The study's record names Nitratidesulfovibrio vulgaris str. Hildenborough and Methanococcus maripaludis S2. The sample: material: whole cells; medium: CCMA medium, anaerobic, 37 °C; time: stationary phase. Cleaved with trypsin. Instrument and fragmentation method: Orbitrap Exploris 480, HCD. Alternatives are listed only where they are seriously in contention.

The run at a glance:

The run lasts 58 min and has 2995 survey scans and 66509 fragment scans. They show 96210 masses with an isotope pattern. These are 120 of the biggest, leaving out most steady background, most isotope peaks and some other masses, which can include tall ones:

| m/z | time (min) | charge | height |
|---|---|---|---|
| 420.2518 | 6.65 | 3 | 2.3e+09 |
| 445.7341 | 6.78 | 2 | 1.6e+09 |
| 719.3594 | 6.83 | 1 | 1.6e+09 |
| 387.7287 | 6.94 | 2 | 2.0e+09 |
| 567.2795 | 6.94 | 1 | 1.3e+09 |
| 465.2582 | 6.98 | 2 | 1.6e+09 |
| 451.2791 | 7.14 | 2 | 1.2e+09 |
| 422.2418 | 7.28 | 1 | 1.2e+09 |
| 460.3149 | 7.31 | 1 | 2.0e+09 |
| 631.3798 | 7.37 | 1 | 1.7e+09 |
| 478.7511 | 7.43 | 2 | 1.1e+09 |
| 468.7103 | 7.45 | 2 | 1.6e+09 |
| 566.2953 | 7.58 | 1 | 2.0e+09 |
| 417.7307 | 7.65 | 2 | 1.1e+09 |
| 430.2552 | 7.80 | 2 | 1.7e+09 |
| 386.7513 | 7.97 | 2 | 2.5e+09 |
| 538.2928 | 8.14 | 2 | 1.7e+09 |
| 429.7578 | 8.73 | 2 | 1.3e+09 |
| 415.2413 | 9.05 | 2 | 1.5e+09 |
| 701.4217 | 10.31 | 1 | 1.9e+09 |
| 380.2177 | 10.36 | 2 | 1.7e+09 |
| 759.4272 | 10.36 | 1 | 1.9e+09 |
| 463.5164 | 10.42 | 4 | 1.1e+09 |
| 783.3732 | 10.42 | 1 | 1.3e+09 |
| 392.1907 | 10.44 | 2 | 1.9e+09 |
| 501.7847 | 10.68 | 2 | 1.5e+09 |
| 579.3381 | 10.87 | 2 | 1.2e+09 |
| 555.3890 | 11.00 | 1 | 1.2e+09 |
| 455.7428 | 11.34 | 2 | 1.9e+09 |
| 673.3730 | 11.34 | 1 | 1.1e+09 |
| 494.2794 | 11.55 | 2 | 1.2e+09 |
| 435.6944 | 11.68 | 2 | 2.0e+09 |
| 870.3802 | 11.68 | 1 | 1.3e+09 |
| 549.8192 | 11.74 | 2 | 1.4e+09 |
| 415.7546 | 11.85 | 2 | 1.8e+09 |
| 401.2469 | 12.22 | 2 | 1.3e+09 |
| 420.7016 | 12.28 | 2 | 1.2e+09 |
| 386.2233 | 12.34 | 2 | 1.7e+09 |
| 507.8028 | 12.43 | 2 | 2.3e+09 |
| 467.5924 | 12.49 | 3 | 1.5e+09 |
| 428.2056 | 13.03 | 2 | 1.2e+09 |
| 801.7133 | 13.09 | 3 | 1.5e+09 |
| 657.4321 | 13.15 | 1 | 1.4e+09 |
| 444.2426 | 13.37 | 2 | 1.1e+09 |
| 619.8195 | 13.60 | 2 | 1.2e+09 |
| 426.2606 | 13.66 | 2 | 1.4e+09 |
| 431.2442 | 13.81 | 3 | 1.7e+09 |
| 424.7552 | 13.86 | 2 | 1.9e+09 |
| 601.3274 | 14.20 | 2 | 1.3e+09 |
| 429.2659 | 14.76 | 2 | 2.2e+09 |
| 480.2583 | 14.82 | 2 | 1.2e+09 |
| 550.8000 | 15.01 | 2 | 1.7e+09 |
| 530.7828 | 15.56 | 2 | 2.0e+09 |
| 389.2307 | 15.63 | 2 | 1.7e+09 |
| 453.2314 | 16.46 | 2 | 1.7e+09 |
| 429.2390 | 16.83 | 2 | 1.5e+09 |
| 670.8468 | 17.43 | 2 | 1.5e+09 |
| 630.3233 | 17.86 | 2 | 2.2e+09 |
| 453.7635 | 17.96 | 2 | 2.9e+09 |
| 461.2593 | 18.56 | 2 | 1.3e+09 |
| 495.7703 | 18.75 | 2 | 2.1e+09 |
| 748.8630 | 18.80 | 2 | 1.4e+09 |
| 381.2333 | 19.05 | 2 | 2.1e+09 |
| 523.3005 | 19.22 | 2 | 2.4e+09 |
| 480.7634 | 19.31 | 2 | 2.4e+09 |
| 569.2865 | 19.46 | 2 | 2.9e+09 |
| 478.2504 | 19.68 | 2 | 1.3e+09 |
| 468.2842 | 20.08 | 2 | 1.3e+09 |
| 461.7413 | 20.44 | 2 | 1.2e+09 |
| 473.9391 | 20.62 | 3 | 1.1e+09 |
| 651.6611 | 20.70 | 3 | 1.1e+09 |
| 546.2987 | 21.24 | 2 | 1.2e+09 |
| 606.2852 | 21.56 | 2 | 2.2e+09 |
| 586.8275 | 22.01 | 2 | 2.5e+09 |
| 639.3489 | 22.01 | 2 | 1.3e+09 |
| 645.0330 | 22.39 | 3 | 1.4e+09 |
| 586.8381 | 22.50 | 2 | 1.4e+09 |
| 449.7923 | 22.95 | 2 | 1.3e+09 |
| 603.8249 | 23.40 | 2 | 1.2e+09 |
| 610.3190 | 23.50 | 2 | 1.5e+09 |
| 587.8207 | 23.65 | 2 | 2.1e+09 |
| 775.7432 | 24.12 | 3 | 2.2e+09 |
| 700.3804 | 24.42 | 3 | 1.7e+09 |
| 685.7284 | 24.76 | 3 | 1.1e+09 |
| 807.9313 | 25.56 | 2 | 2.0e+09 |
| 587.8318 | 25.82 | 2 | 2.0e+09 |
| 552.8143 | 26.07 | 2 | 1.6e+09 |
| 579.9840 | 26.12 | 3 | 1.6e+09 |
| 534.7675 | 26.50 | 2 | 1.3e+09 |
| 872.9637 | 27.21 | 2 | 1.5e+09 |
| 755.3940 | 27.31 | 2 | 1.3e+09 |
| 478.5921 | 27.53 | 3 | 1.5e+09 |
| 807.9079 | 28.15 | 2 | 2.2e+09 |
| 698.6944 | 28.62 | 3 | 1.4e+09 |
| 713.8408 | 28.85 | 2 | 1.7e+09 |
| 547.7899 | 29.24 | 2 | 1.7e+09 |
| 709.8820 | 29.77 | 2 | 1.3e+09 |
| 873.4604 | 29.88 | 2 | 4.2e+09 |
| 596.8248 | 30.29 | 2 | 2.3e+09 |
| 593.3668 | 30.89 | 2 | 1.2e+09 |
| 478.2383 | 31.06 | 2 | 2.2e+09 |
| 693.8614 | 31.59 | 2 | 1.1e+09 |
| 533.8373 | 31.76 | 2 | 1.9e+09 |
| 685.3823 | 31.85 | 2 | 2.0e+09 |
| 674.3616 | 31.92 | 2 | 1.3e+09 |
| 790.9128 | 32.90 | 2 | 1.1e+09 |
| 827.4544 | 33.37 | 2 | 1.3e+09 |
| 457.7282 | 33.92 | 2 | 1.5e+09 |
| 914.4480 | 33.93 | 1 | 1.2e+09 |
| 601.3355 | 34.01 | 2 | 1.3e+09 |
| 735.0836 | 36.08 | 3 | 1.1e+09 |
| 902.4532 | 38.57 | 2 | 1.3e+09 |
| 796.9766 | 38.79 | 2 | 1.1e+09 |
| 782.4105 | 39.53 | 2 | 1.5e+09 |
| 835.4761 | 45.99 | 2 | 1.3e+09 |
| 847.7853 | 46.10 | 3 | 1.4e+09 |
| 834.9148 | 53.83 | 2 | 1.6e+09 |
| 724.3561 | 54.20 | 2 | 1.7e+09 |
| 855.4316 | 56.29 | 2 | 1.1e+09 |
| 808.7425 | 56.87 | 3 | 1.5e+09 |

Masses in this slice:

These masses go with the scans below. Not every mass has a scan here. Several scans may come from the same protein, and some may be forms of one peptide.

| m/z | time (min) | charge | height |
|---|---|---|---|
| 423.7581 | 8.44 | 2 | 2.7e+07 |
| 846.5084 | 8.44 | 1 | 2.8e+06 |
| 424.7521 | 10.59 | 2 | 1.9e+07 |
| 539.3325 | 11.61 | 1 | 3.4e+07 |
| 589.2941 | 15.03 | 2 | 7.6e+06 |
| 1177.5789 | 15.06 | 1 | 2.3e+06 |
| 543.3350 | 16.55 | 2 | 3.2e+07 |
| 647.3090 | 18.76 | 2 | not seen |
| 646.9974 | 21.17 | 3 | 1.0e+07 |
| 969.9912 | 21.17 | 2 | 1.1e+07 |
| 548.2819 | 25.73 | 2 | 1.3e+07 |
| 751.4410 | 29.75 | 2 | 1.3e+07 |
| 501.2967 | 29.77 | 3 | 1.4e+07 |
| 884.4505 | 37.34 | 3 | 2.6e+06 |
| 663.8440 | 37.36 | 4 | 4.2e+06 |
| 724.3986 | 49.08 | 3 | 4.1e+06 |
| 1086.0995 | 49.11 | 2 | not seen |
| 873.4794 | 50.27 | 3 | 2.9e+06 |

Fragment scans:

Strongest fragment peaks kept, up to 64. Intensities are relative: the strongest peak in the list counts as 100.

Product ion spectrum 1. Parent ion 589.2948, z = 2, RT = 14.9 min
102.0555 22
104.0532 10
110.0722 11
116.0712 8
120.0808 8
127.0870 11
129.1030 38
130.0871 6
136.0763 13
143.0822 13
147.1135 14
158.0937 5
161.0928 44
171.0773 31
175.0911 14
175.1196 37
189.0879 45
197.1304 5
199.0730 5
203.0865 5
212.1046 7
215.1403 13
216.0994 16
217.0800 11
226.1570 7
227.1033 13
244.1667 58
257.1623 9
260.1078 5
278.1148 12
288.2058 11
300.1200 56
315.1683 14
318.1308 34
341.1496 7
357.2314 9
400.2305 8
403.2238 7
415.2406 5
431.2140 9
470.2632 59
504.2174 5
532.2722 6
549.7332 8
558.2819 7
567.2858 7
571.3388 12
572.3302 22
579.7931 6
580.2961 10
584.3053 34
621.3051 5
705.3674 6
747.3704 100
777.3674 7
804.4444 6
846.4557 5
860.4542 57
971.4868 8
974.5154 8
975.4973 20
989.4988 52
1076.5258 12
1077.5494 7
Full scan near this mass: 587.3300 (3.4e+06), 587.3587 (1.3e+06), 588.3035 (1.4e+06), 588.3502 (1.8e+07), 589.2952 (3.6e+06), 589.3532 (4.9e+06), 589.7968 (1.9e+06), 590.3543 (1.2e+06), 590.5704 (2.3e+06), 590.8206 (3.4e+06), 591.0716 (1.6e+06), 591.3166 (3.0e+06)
Interpretation: TSEIYNPEPK, 0.99
Peak assignments: [(102.0555, "immonium E"), (129.1030, "y1-H2O"), (130.0871, "y1-NH3"), (136.0763, "immonium Y"), (147.1135, "y1"), (161.0928, "a2"), (171.0773, "b2-H2O"), (189.0879, "b2"), (212.1046, "int(NP)"), (226.1570, "y2-H2O"), (227.1033, "int(PE)"), (244.1667, "y2"), (278.1148, "int(YN)"), (300.1200, "b3-H2O"), (318.1308, "b3"), (341.1496, "int(NPE)"), (403.2238, "a4"), (431.2140, "b4"), (470.2632, "y4"), (567.2858, "y5-NH3"), (584.3053, "y5"), (747.3704, "y6"), (860.4542, "y7"), (971.4868, "y8-H2O"), (989.4988, "y8"), (1076.5258, "y9")]

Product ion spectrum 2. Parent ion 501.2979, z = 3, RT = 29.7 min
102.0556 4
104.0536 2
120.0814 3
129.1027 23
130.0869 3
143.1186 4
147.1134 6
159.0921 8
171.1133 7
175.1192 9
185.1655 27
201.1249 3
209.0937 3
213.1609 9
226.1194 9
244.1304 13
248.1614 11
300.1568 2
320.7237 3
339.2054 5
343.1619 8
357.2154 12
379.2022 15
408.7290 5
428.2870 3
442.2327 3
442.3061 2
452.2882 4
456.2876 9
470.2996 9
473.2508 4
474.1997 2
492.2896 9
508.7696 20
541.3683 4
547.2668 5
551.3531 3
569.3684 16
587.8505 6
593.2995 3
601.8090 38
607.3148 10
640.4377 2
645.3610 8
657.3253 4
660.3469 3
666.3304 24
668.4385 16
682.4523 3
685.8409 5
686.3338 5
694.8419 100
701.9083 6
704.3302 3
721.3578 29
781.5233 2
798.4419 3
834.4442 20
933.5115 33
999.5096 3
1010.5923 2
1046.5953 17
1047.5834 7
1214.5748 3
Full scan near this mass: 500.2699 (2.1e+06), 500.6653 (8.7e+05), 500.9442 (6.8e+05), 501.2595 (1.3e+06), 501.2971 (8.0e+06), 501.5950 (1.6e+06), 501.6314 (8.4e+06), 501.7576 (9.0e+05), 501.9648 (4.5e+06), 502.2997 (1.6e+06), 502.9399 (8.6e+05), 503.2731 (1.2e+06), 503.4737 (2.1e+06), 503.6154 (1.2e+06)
Interpretation: VLDKIVINDIMTK, 0.99
Peak assignments: [(104.0536, "immonium M"), (129.1027, "y1-H2O"), (130.0869, "y1-NH3"), (147.1134, "y1"), (185.1655, "a2"), (213.1609, "b2"), (244.1304, "int(DK)"), (248.1614, "y2"), (343.1619, "int(IND)"), (357.2154, "int(LDK)"), (379.2022, "y3"), (428.2870, "a4"), (442.2327, "int(VIND)"), (456.2876, "b4"), (470.2996, "int(LDKI)"), (492.2896, "y4"), (551.3531, "b5-H2O"), (569.3684, "b5"), (587.8505, "y10++"), (607.3148, "y5"), (640.4377, "a6"), (645.3610, "y11++"), (668.4385, "b6"), (701.9083, "y12++"), (704.3302, "y6-NH3"), (721.3578, "y6"), (781.5233, "b7"), (834.4442, "y7"), (933.5115, "y8"), (1010.5923, "b9"), (1046.5953, "y9")]

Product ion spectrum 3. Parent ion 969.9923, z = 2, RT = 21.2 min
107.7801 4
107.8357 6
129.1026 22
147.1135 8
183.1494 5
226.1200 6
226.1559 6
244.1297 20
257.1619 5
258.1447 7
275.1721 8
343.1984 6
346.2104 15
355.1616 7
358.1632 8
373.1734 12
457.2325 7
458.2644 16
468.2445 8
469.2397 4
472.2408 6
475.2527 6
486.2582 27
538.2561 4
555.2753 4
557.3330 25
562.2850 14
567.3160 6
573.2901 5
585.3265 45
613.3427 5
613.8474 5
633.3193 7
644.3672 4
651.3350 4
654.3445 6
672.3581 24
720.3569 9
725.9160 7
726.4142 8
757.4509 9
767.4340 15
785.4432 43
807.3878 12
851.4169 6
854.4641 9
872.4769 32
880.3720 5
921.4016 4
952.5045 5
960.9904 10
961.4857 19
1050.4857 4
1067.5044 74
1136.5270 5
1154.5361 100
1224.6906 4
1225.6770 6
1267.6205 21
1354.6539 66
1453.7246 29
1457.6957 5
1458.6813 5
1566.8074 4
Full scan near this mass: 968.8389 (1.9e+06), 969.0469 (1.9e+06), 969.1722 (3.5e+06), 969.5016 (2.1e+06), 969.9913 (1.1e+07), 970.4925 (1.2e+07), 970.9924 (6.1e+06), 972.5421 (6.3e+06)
Interpretation: KDEIVSISPYSSASEAQK, 0.99
Peak assignments: [(129.1026, "y1-H2O"), (147.1135, "y1"), (226.1200, "b2-H2O"), (244.1297, "b2"), (257.1619, "y2-H2O"), (258.1447, "y2-NH3"), (275.1721, "y2"), (346.2104, "y3"), (355.1616, "b3-H2O"), (358.1632, "int(DEI)"), (373.1734, "b3"), (457.2325, "int(DEIV)"), (458.2644, "a4"), (468.2445, "b4-H2O"), (475.2527, "y4"), (486.2582, "b4"), (557.3330, "a5"), (562.2850, "y5"), (567.3160, "b5-H2O"), (585.3265, "b5"), (633.3193, "y6"), (644.3672, "a6"), (654.3445, "b6-H2O"), (672.3581, "b6"), (720.3569, "y7"), (757.4509, "a7"), (767.4340, "b7-H2O"), (785.4432, "b7"), (807.3878, "y8"), (854.4641, "b8-H2O"), (872.4769, "b8"), (952.5045, "b9-NH3"), (960.9904, "parent-H2O++"), (961.4857, "parent-NH3++"), (1050.4857, "y10-NH3"), (1067.5044, "y10"), (1136.5270, "y11-H2O"), (1154.5361, "y11"), (1267.6205, "y12"), (1354.6539, "y13"), (1453.7246, "y14"), (1566.8074, "y15")]

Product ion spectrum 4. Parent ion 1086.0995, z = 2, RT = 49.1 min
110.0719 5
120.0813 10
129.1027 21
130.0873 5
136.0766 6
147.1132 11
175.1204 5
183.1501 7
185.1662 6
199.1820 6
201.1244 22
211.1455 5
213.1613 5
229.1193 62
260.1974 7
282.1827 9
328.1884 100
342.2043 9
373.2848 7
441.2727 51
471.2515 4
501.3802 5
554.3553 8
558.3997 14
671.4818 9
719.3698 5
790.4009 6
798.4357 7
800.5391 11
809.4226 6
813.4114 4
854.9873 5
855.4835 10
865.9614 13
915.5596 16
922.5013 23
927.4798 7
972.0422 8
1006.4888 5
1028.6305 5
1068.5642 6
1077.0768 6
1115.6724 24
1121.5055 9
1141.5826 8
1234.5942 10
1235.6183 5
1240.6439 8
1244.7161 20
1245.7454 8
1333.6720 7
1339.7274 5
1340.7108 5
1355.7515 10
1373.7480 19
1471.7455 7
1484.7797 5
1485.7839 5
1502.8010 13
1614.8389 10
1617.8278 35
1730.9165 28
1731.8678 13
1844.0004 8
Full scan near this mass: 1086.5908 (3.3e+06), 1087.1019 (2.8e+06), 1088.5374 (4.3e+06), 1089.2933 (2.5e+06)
Interpretation: DLVILDEEESIDELGKLIK, 0.99
Peak assignments: [(129.1027, "y1-H2O"), (130.0873, "y1-NH3"), (147.1132, "y1"), (185.1662, "int(LV-CO)"), (201.1244, "a2"), (213.1613, "int(LV)"), (229.1193, "b2"), (260.1974, "y2"), (328.1884, "b3"), (342.2043, "int(ILD)"), (373.2848, "y3"), (441.2727, "b4"), (501.3802, "y4"), (554.3553, "b5"), (558.3997, "y5"), (671.4818, "y6"), (798.4357, "b7"), (800.5391, "y7"), (809.4226, "y14++"), (865.9614, "y15++"), (915.5596, "y8"), (922.5013, "y16++"), (927.4798, "b8"), (972.0422, "y17++"), (1028.6305, "y9"), (1077.0768, "parent-H2O++"), (1115.6724, "y10"), (1244.7161, "y11"), (1355.7515, "y12-H2O"), (1373.7480, "y12"), (1484.7797, "y13-H2O"), (1485.7839, "y13-NH3"), (1502.8010, "y13"), (1617.8278, "y14"), (1730.9165, "y15"), (1844.0004, "y16")]

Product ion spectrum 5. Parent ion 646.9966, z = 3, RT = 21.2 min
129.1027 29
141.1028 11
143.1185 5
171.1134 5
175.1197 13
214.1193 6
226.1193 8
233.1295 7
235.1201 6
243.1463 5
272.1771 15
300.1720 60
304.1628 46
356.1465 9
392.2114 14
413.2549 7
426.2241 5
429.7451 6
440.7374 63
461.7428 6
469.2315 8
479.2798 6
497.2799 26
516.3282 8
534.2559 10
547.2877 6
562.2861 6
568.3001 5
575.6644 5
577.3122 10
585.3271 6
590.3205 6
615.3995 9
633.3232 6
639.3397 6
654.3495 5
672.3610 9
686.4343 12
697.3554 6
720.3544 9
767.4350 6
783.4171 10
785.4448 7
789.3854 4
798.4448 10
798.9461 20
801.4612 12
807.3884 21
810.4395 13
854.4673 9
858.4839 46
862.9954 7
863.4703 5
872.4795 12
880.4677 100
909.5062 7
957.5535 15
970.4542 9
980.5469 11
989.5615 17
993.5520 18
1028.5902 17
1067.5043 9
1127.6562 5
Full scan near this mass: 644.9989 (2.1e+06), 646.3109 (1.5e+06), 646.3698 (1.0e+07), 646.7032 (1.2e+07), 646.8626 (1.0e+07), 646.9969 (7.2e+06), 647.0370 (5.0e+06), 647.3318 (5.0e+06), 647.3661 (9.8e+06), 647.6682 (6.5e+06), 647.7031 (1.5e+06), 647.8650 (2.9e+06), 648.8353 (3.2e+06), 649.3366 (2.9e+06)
The same neutral mass as scan 3, at another charge and at about the same time. Recurring here: scan 3's b6, b7, b8, y5, y6, y7, y8 and y10.
Interpretation: KDEIVSISPYSSASEAQK, 0.99
Peak assignments: [(129.1027, "y1-H2O"), (226.1193, "b2-H2O"), (235.1201, "b4-NH3++"), (356.1465, "b3-NH3"), (469.2315, "b4-NH3"), (534.2559, "y10++"), (562.2861, "y5"), (568.3001, "b5-NH3"), (585.3271, "b5"), (633.3232, "y6"), (654.3495, "b6-H2O"), (672.3610, "b6"), (720.3544, "y7"), (767.4350, "b7-H2O"), (785.4448, "b7"), (789.3854, "y8-H2O"), (807.3884, "y8"), (854.4673, "b8-H2O"), (872.4795, "b8"), (970.4542, "y9"), (1067.5043, "y10")]
Probable second peptide in the scan: LWLPHVKDER, charge 2, m/z 646.86; its peaks: y1 175.1197, b2 300.1720, y2 304.1628, b3 413.2549, y4 547.2877, y6 783.4171, y7 880.4677, b8 989.5615, y8 993.5520

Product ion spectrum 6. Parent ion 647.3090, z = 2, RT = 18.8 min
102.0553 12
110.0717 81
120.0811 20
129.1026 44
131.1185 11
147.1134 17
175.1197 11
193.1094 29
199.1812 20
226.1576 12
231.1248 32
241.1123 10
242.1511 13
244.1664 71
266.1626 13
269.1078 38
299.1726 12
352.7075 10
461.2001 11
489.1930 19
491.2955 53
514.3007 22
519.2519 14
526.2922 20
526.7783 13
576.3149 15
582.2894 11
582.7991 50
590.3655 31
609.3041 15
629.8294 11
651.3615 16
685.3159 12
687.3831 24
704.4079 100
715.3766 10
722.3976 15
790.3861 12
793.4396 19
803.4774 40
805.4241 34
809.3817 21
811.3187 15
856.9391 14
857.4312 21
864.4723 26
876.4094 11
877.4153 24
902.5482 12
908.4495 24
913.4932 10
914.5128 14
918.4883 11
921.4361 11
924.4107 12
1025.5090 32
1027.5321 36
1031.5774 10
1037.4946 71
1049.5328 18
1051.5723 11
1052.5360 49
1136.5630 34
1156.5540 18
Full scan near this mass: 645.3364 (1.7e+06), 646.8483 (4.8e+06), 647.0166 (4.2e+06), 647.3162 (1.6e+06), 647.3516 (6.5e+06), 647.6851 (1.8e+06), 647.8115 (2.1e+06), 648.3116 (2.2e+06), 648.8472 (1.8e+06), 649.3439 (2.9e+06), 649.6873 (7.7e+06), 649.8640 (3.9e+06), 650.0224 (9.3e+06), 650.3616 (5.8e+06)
Interpretation: HMGYPVFNSNK, 0.99
Peak assignments: [(110.0717, "immonium H"), (120.0811, "immonium F"), (129.1026, "y1-H2O"), (147.1134, "y1"), (241.1123, "a2"), (269.1078, "b2"), (461.2001, "a4"), (489.1930, "b4"), (609.3041, "y5"), (685.3159, "b6"), (805.4241, "y7"), (1025.5090, "y9"), (1156.5540, "y10")]
Probable second peptide in the scan: LLSNHDEVEVVNVTSRK, charge 3, m/z 647.02; its peaks: y4 491.2955, y5 590.3655, y6 704.4079, y7 803.4774, b7 809.3817, y8 902.5482, b8 908.4495, b9 1037.4946, b10 1136.5630

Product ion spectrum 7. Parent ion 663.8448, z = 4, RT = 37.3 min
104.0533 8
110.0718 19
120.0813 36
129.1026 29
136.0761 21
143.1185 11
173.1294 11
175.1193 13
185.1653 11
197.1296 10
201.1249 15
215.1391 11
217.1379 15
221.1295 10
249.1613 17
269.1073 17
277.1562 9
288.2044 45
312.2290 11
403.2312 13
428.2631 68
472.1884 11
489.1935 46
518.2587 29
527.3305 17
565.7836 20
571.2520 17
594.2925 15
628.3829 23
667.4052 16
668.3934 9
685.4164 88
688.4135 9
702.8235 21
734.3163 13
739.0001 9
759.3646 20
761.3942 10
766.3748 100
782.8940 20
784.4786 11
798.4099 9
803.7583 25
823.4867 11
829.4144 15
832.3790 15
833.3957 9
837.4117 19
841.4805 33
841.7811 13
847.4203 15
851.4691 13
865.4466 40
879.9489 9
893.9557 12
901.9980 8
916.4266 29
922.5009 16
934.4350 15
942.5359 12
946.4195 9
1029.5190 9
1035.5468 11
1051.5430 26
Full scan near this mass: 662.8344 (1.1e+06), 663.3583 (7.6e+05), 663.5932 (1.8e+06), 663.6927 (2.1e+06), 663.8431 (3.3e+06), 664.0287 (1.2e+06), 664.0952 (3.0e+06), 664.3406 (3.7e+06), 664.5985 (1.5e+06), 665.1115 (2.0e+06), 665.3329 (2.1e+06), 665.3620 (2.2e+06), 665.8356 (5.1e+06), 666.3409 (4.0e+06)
Interpretation: HMGYPVFNSNKELVGIVTFDDLR isolated at M+1, 0.99
Peak assignments: [(104.0533, "immonium M"), (110.0718, "immonium H"), (120.0813, "immonium F"), (136.0761, "immonium Y"), (175.1193, "y1"), (269.1073, "b2"), (288.2044, "y2"), (403.2312, "y3"), (489.1935, "b4"), (518.2587, "y4"), (702.8235, "b12++"), (759.3646, "b13++"), (766.3748, "y6"), (832.3790, "b7"), (837.4117, "b15++"), (865.4466, "y7"), (893.9557, "b16++"), (946.4195, "b8"), (1035.5468, "y9")]

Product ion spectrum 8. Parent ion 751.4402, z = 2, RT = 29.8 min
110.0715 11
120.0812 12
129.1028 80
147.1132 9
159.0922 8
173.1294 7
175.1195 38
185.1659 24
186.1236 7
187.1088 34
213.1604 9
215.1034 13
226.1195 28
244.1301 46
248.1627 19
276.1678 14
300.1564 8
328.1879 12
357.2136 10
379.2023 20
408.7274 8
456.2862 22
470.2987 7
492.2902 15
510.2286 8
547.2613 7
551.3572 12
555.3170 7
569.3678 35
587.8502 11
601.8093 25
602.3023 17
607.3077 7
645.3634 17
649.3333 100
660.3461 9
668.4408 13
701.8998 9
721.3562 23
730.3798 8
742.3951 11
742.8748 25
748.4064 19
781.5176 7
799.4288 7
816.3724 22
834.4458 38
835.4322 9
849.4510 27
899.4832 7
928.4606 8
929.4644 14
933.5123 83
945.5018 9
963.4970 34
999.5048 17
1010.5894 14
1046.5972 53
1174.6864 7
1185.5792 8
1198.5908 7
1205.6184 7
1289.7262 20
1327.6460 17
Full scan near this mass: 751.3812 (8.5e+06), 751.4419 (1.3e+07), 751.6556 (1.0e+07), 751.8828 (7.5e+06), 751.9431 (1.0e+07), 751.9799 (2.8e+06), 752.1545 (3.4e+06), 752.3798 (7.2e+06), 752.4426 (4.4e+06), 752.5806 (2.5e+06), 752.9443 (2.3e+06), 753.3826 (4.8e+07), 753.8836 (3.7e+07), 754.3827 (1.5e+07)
The same neutral mass as scan 2, at another charge and at about the same time. The peaks in common include that scan's y5, y6, y7, y8, y9, y10++, y11++ and y12++.
Interpretation: VLDKIVINDIMTK, 0.99
Peak assignments: [(129.1028, "y1-H2O"), (147.1132, "y1"), (185.1659, "a2"), (213.1604, "b2"), (248.1627, "y2"), (328.1879, "b3"), (357.2136, "int(LDK)"), (379.2023, "y3"), (456.2862, "b4"), (470.2987, "int(LDKI)"), (492.2902, "y4"), (551.3572, "b5-H2O"), (569.3678, "b5"), (587.8502, "y10++"), (607.3077, "y5"), (645.3634, "y11++"), (668.4408, "b6"), (701.8998, "y12++"), (721.3562, "y6"), (781.5176, "b7"), (834.4458, "y7"), (933.5123, "y8"), (1010.5894, "b9"), (1046.5972, "y9"), (1174.6864, "y10"), (1289.7262, "y11")]

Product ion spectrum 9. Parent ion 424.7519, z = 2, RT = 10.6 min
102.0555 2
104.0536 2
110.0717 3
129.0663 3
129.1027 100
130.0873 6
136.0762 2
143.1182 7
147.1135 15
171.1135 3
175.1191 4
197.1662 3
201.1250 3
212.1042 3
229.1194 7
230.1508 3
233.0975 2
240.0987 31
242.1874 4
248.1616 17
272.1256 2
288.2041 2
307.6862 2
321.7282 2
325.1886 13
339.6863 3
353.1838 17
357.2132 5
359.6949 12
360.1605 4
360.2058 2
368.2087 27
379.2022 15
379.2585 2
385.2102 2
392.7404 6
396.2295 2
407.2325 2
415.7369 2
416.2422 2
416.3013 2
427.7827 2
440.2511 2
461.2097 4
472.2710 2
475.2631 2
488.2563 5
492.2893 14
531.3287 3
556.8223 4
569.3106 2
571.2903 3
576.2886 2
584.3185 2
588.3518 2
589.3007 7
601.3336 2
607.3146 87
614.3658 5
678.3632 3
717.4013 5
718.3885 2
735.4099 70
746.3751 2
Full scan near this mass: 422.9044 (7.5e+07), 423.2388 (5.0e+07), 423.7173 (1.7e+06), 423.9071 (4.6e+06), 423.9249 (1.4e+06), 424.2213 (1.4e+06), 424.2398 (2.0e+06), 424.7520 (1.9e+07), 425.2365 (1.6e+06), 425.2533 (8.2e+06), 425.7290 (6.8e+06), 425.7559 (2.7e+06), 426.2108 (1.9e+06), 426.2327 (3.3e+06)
Interpretation: IKDIMTK, 0.99
Peak assignments: [(104.0536, "immonium M"), (129.1027, "y1-H2O"), (130.0873, "y1-NH3"), (147.1135, "y1"), (201.1250, "int(DI-CO)"), (229.1194, "int(DI)"), (230.1508, "y2-H2O"), (233.0975, "int(MT)"), (242.1874, "b2"), (248.1616, "y2"), (357.2132, "b3"), (359.6949, "y6-NH3++"), (360.1605, "int(DIM)"), (368.2087, "y6++"), (379.2022, "y3"), (416.2422, "parent-NH3++"), (461.2097, "int(DIMT)"), (475.2631, "y4-NH3"), (488.2563, "int(KDIM)"), (492.2893, "y4"), (584.3185, "b5-NH3"), (589.3007, "y5-H2O"), (607.3146, "y5"), (717.4013, "y6-H2O"), (718.3885, "y6-NH3"), (735.4099, "y6")]

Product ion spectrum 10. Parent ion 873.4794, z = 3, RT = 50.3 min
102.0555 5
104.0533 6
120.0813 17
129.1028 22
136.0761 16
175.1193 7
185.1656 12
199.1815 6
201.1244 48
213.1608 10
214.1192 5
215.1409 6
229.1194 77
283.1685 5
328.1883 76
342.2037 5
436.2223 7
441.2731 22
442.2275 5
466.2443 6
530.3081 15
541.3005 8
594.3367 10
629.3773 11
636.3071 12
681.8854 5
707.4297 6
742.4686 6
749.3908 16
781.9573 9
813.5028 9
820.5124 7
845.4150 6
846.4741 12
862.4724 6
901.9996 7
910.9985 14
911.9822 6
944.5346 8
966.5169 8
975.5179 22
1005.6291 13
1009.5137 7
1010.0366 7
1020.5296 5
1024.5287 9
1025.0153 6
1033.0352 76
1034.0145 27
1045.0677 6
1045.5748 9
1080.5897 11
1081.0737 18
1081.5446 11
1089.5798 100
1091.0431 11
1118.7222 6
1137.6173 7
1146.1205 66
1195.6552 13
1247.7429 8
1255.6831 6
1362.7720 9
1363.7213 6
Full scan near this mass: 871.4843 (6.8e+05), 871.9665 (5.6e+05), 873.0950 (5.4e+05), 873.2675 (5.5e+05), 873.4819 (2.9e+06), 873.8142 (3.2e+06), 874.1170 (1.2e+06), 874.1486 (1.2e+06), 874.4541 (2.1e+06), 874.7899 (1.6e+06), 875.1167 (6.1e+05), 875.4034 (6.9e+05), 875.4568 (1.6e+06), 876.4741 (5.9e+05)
Relative to scan 4, this peptide measures about 447.23 Da heavier. The peaks in common include scan 4's b2, b3 and b4. Moved by the same mass: scan 4's y1 to 594.3367 (y4 here), y2 to 707.4297 (y5 here), y3 to 820.5124 (y6 here), y5 to 1005.6291 (y8 here), y6 to 1118.7222 (y9 here).
Interpretation: DLVILDEEESIDELGKLIKQYR, 0.99
Peak assignments: [(102.0555, "immonium E"), (136.0761, "immonium Y"), (175.1193, "y1"), (185.1656, "int(LV-CO)"), (201.1244, "a2"), (213.1608, "int(LV)"), (229.1194, "b2"), (328.1883, "b3"), (342.2037, "int(ILD)"), (441.2731, "b4"), (466.2443, "y3"), (594.3367, "y4"), (681.8854, "y11++"), (707.4297, "y5"), (781.9573, "y13++"), (820.5124, "y6"), (846.4741, "y14++"), (901.9996, "y15-H2O++"), (910.9985, "y15++"), (966.5169, "y16-H2O++"), (975.5179, "y16++"), (1005.6291, "y8"), (1024.5287, "y17-NH3++"), (1033.0352, "y17++"), (1081.0737, "y18-NH3++"), (1089.5798, "y18++"), (1118.7222, "y9"), (1137.6173, "y19-NH3++"), (1146.1205, "y19++"), (1195.6552, "y20++"), (1247.7429, "y10"), (1362.7720, "y11")]
Probable second peptide in the scan: EIAQVGTISANSDSTIGNIIAEAMSK, charge 3, m/z 874.11; its peaks: y4 436.2223, b5 541.3005, y6 636.3071, y7 749.3908, y8 862.4724

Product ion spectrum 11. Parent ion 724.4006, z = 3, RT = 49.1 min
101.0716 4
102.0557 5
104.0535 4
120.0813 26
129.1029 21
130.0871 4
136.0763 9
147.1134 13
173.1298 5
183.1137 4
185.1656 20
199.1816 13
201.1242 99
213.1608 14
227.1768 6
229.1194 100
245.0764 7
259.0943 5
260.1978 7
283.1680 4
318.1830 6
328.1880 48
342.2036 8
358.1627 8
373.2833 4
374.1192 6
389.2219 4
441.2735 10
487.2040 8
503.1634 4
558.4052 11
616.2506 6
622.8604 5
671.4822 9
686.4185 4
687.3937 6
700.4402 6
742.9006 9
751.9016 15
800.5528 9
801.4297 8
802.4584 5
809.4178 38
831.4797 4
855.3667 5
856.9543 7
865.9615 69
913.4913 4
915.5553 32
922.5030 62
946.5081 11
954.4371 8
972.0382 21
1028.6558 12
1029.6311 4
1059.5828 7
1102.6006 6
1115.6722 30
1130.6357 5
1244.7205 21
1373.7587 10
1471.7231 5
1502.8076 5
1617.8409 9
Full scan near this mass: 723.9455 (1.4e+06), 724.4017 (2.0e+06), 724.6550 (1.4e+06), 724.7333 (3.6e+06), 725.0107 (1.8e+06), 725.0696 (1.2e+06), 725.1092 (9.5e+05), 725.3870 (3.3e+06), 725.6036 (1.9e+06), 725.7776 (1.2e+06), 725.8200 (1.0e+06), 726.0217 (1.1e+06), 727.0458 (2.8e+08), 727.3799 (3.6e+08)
The same neutral mass as scan 4, in a different charge state and at about the same time. Shared peaks include scan 4's y11, y12, y13, y14, y14++, y15++, y16++ and y17++.
Interpretation: DLVILDEEESIDELGKLIK, 0.99
Peak assignments: [(102.0557, "immonium E"), (129.1029, "y1-H2O"), (130.0871, "y1-NH3"), (147.1134, "y1"), (185.1656, "int(LV-CO)"), (199.1816, "int(IL-CO)"), (201.1242, "a2"), (213.1608, "int(LV)"), (227.1768, "int(IL)"), (229.1194, "b2"), (245.0764, "int(DE)"), (259.0943, "int(EE)"), (260.1978, "y2"), (328.1880, "b3"), (342.2036, "int(ILD)"), (358.1627, "int(LDE)"), (373.2833, "y3"), (374.1192, "int(DEE)"), (441.2735, "b4"), (487.2040, "int(LDEE)"), (503.1634, "int(DEEE)"), (558.4052, "y5"), (622.8604, "y11++"), (671.4822, "y6"), (742.9006, "y13-H2O++"), (751.9016, "y13++"), (809.4178, "y14++"), (856.9543, "y15-H2O++"), (865.9615, "y15++"), (913.4913, "y16-H2O++"), (915.5553, "y8"), (922.5030, "y16++"), (972.0382, "y17++"), (1115.6722, "y10"), (1244.7205, "y11"), (1373.7587, "y12"), (1502.8076, "y13"), (1617.8409, "y14")]
Probable second peptide in the scan: YYRDEQVIGMIDGILNAAK, charge 3, m/z 723.71; its peaks: y7 686.4185, b6 855.3667, b7 954.4371, y11 1102.6006

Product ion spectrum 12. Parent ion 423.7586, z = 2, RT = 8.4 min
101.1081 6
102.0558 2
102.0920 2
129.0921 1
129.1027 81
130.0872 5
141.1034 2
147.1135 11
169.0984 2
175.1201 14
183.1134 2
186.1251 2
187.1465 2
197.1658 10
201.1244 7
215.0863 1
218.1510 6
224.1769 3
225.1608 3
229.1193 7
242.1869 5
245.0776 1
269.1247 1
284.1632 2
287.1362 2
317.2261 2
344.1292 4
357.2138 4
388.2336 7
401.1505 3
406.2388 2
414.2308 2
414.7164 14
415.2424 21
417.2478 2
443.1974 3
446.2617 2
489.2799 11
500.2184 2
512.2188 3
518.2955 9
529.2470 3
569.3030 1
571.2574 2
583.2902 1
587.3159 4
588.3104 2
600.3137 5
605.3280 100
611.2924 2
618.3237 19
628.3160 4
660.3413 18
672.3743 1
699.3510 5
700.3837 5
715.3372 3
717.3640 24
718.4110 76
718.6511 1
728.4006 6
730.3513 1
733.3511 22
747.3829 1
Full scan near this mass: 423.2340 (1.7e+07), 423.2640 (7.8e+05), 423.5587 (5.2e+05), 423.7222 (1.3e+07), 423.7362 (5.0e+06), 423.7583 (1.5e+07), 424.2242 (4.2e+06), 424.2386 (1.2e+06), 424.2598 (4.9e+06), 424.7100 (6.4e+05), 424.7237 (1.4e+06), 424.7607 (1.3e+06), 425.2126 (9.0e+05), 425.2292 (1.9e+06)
Interpretation: KLSTIER, 0.99
Peak assignments: [(101.1081, "a1"), (102.0558, "immonium E"), (175.1201, "y1"), (183.1134, "int(LS-H2O)"), (201.1244, "int(LS)"), (224.1769, "b2-H2O"), (225.1608, "b2-NH3"), (242.1869, "b2"), (287.1362, "y2-NH3"), (415.2424, "parent-NH3++"), (417.2478, "y3"), (518.2955, "y4"), (587.3159, "y5-H2O"), (605.3280, "y5"), (718.4110, "y6")]

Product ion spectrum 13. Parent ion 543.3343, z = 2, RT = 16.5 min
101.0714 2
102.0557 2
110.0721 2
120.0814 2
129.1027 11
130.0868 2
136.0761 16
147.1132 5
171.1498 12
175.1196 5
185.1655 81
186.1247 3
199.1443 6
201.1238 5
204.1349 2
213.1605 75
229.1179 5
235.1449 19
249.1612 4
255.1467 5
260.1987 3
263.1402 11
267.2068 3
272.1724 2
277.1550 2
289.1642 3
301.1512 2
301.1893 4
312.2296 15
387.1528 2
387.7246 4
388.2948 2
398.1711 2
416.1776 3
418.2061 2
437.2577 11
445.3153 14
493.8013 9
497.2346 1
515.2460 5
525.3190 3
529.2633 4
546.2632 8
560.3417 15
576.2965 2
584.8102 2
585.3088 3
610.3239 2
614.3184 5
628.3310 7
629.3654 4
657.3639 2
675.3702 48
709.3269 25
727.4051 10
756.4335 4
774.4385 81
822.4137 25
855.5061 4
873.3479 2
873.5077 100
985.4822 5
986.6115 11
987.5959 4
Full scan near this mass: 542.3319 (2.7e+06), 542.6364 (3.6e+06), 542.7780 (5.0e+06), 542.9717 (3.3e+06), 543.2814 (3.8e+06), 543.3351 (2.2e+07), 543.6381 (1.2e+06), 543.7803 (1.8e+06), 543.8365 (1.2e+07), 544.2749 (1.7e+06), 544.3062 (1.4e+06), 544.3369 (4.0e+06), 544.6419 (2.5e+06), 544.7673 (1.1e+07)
Interpretation: VLVVDDGKLK, 0.99
Peak assignments: [(129.1027, "y1-H2O"), (130.0868, "y1-NH3"), (147.1132, "y1"), (171.1498, "int(VV-CO)"), (185.1655, "a2"), (186.1247, "int(GK)"), (199.1443, "int(VV)"), (213.1605, "b2"), (260.1987, "y2"), (301.1512, "int(DGK)"), (312.2296, "b3"), (387.1528, "int(VDDG)"), (387.7246, "y7++"), (388.2948, "y3"), (416.1776, "int(DDGK)"), (437.2577, "y8++"), (445.3153, "y4"), (493.8013, "y9++"), (560.3417, "y5"), (657.3639, "y6-H2O"), (675.3702, "y6"), (756.4335, "y7-H2O"), (774.4385, "y7"), (873.5077, "y8")]
Probable second peptide in the scan: VYIYQENR, charge 2, m/z 542.78; its peaks: y1 175.1196, b2 263.1402, y2 289.1642, y3 418.2061, y4 546.2632, y5 709.3269, y6 822.4137, y7 985.4822

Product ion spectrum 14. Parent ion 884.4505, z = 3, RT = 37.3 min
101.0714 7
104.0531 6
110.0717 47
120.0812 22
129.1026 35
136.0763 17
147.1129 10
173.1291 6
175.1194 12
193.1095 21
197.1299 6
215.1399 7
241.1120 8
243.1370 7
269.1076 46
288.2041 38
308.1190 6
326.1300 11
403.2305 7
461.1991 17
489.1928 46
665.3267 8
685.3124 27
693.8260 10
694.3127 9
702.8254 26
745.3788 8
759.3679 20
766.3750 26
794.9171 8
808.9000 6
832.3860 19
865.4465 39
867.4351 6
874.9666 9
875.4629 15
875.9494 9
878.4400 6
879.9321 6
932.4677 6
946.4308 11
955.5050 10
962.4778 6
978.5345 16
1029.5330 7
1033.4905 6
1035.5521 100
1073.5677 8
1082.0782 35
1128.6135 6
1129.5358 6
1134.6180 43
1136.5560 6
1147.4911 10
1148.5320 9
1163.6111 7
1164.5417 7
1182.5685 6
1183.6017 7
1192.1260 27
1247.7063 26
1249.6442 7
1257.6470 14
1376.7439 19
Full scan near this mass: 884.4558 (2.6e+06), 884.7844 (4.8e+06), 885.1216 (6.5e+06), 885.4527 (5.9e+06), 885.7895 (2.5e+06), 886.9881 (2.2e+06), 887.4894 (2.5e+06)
Against scan 6, this peptide measures about 1357.73 Da heavier. Shared peaks include scan 6's b2, b4 and b6.
Interpretation: HMGYPVFNSNKELVGIVTFDDLR, 0.99
Peak assignments: [(104.0531, "immonium M"), (110.0717, "immonium H"), (120.0812, "immonium F"), (136.0763, "immonium Y"), (175.1194, "y1"), (197.1299, "int(PV)"), (215.1399, "int(EL-CO)"), (241.1120, "a2"), (243.1370, "int(EL)"), (269.1076, "b2"), (288.2041, "y2"), (308.1190, "b3-H2O"), (326.1300, "b3"), (403.2305, "y3"), (461.1991, "a4"), (489.1928, "b4"), (665.3267, "y5"), (685.3124, "b6"), (693.8260, "b12-H2O++"), (694.3127, "b12-NH3++"), (702.8254, "b12++"), (759.3679, "b13++"), (766.3750, "y6"), (808.9000, "b14++"), (832.3860, "b7"), (865.4465, "y7"), (878.4400, "parent-H2O+++"), (946.4308, "b8"), (978.5345, "y8"), (1035.5521, "y9"), (1073.5677, "y19-NH3++"), (1082.0782, "y19++"), (1134.6180, "y10"), (1147.4911, "b10"), (1163.6111, "y20++"), (1182.5685, "b21++"), (1183.6017, "y21-NH3++"), (1192.1260, "y21++"), (1247.7063, "y11"), (1257.6470, "y22++"), (1376.7439, "y12")]

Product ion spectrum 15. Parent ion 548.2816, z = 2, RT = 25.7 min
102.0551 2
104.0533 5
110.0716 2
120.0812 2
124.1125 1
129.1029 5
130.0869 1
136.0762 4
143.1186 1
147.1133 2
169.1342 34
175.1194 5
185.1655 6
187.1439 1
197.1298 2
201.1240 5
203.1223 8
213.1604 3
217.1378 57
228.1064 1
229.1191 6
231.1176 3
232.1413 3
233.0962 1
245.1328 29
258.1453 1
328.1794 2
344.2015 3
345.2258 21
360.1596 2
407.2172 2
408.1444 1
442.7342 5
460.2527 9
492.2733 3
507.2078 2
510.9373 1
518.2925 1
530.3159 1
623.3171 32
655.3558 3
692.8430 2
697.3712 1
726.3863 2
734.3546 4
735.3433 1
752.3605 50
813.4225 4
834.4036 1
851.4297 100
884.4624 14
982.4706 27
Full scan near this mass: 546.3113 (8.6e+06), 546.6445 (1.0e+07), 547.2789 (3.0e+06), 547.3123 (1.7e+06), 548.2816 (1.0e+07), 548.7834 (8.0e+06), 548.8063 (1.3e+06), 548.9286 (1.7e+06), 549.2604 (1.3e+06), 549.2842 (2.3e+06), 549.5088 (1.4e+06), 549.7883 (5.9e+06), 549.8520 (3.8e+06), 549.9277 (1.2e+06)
Interpretation: IMVEYDIGR, 0.99
Peak assignments: [(102.0551, "immonium E"), (104.0533, "immonium M"), (136.0762, "immonium Y"), (175.1194, "y1"), (201.1240, "int(VE-CO)"), (203.1223, "int(MV-CO)"), (217.1378, "a2"), (229.1191, "int(VE)"), (231.1176, "int(MV)"), (232.1413, "y2"), (245.1328, "b2"), (344.2015, "b3"), (345.2258, "y3"), (360.1596, "int(MVE)"), (408.1444, "int(EYD)"), (460.2527, "y4"), (507.2078, "int(VEYD)"), (623.3171, "y5"), (734.3546, "y6-H2O"), (752.3605, "y6"), (834.4036, "y7-NH3"), (851.4297, "y7"), (982.4706, "y8")]

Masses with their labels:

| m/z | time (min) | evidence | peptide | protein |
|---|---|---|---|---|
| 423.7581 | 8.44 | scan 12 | KLSTIER | CBS domain Related protein (Q6M051) |
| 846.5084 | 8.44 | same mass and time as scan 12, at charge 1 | KLSTIER | CBS domain Related protein (Q6M051) |
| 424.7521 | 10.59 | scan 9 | IKDIMTK | CBS domain Related protein (Q6M051) |
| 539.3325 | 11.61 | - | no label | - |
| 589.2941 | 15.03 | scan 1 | TSEIYNPEPK | CBS domain Related protein (Q6M051) |
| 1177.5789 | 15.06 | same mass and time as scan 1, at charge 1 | TSEIYNPEPK | CBS domain Related protein (Q6M051) |
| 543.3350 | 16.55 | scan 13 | VLVVDDGKLK | CBS domain Related protein (Q6M051) |
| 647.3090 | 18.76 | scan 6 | HMGYPVFNSNK | CBS domain Related protein (Q6M051) |
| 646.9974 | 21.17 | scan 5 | KDEIVSISPYSSASEAQK | CBS domain Related protein (Q6M051) |
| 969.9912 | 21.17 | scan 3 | KDEIVSISPYSSASEAQK | CBS domain Related protein (Q6M051) |
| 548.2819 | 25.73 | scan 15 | IMVEYDIGR | CBS domain Related protein (Q6M051) |
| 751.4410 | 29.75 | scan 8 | VLDKIVINDIMTK | CBS domain Related protein (Q6M051) |
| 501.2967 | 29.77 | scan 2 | VLDKIVINDIMTK | CBS domain Related protein (Q6M051) |
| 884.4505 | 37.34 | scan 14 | HMGYPVFNSNKELVGIVTFDDLR | CBS domain Related protein (Q6M051) |
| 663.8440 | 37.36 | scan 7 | HMGYPVFNSNKELVGIVTFDDLR isolated at M+1 | CBS domain Related protein (Q6M051) |
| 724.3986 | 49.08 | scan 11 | DLVILDEEESIDELGKLIK | CBS domain Related protein (Q6M051) |
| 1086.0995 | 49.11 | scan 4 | DLVILDEEESIDELGKLIK | CBS domain Related protein (Q6M051) |
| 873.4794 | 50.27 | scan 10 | DLVILDEEESIDELGKLIKQYR | CBS domain Related protein (Q6M051) |

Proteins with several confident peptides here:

- Scans 1, 2, 3, 4, 5, 6, 7, 8, 9, 10, 11, 12, 13, 14 and 15: 11 peptides of CBS domain Related protein (MMP0420, Q6M051, Methanococcus maripaludis). These scans cover residues 5-11, 48-105, 119-162 and 173-182 of its 321 residues.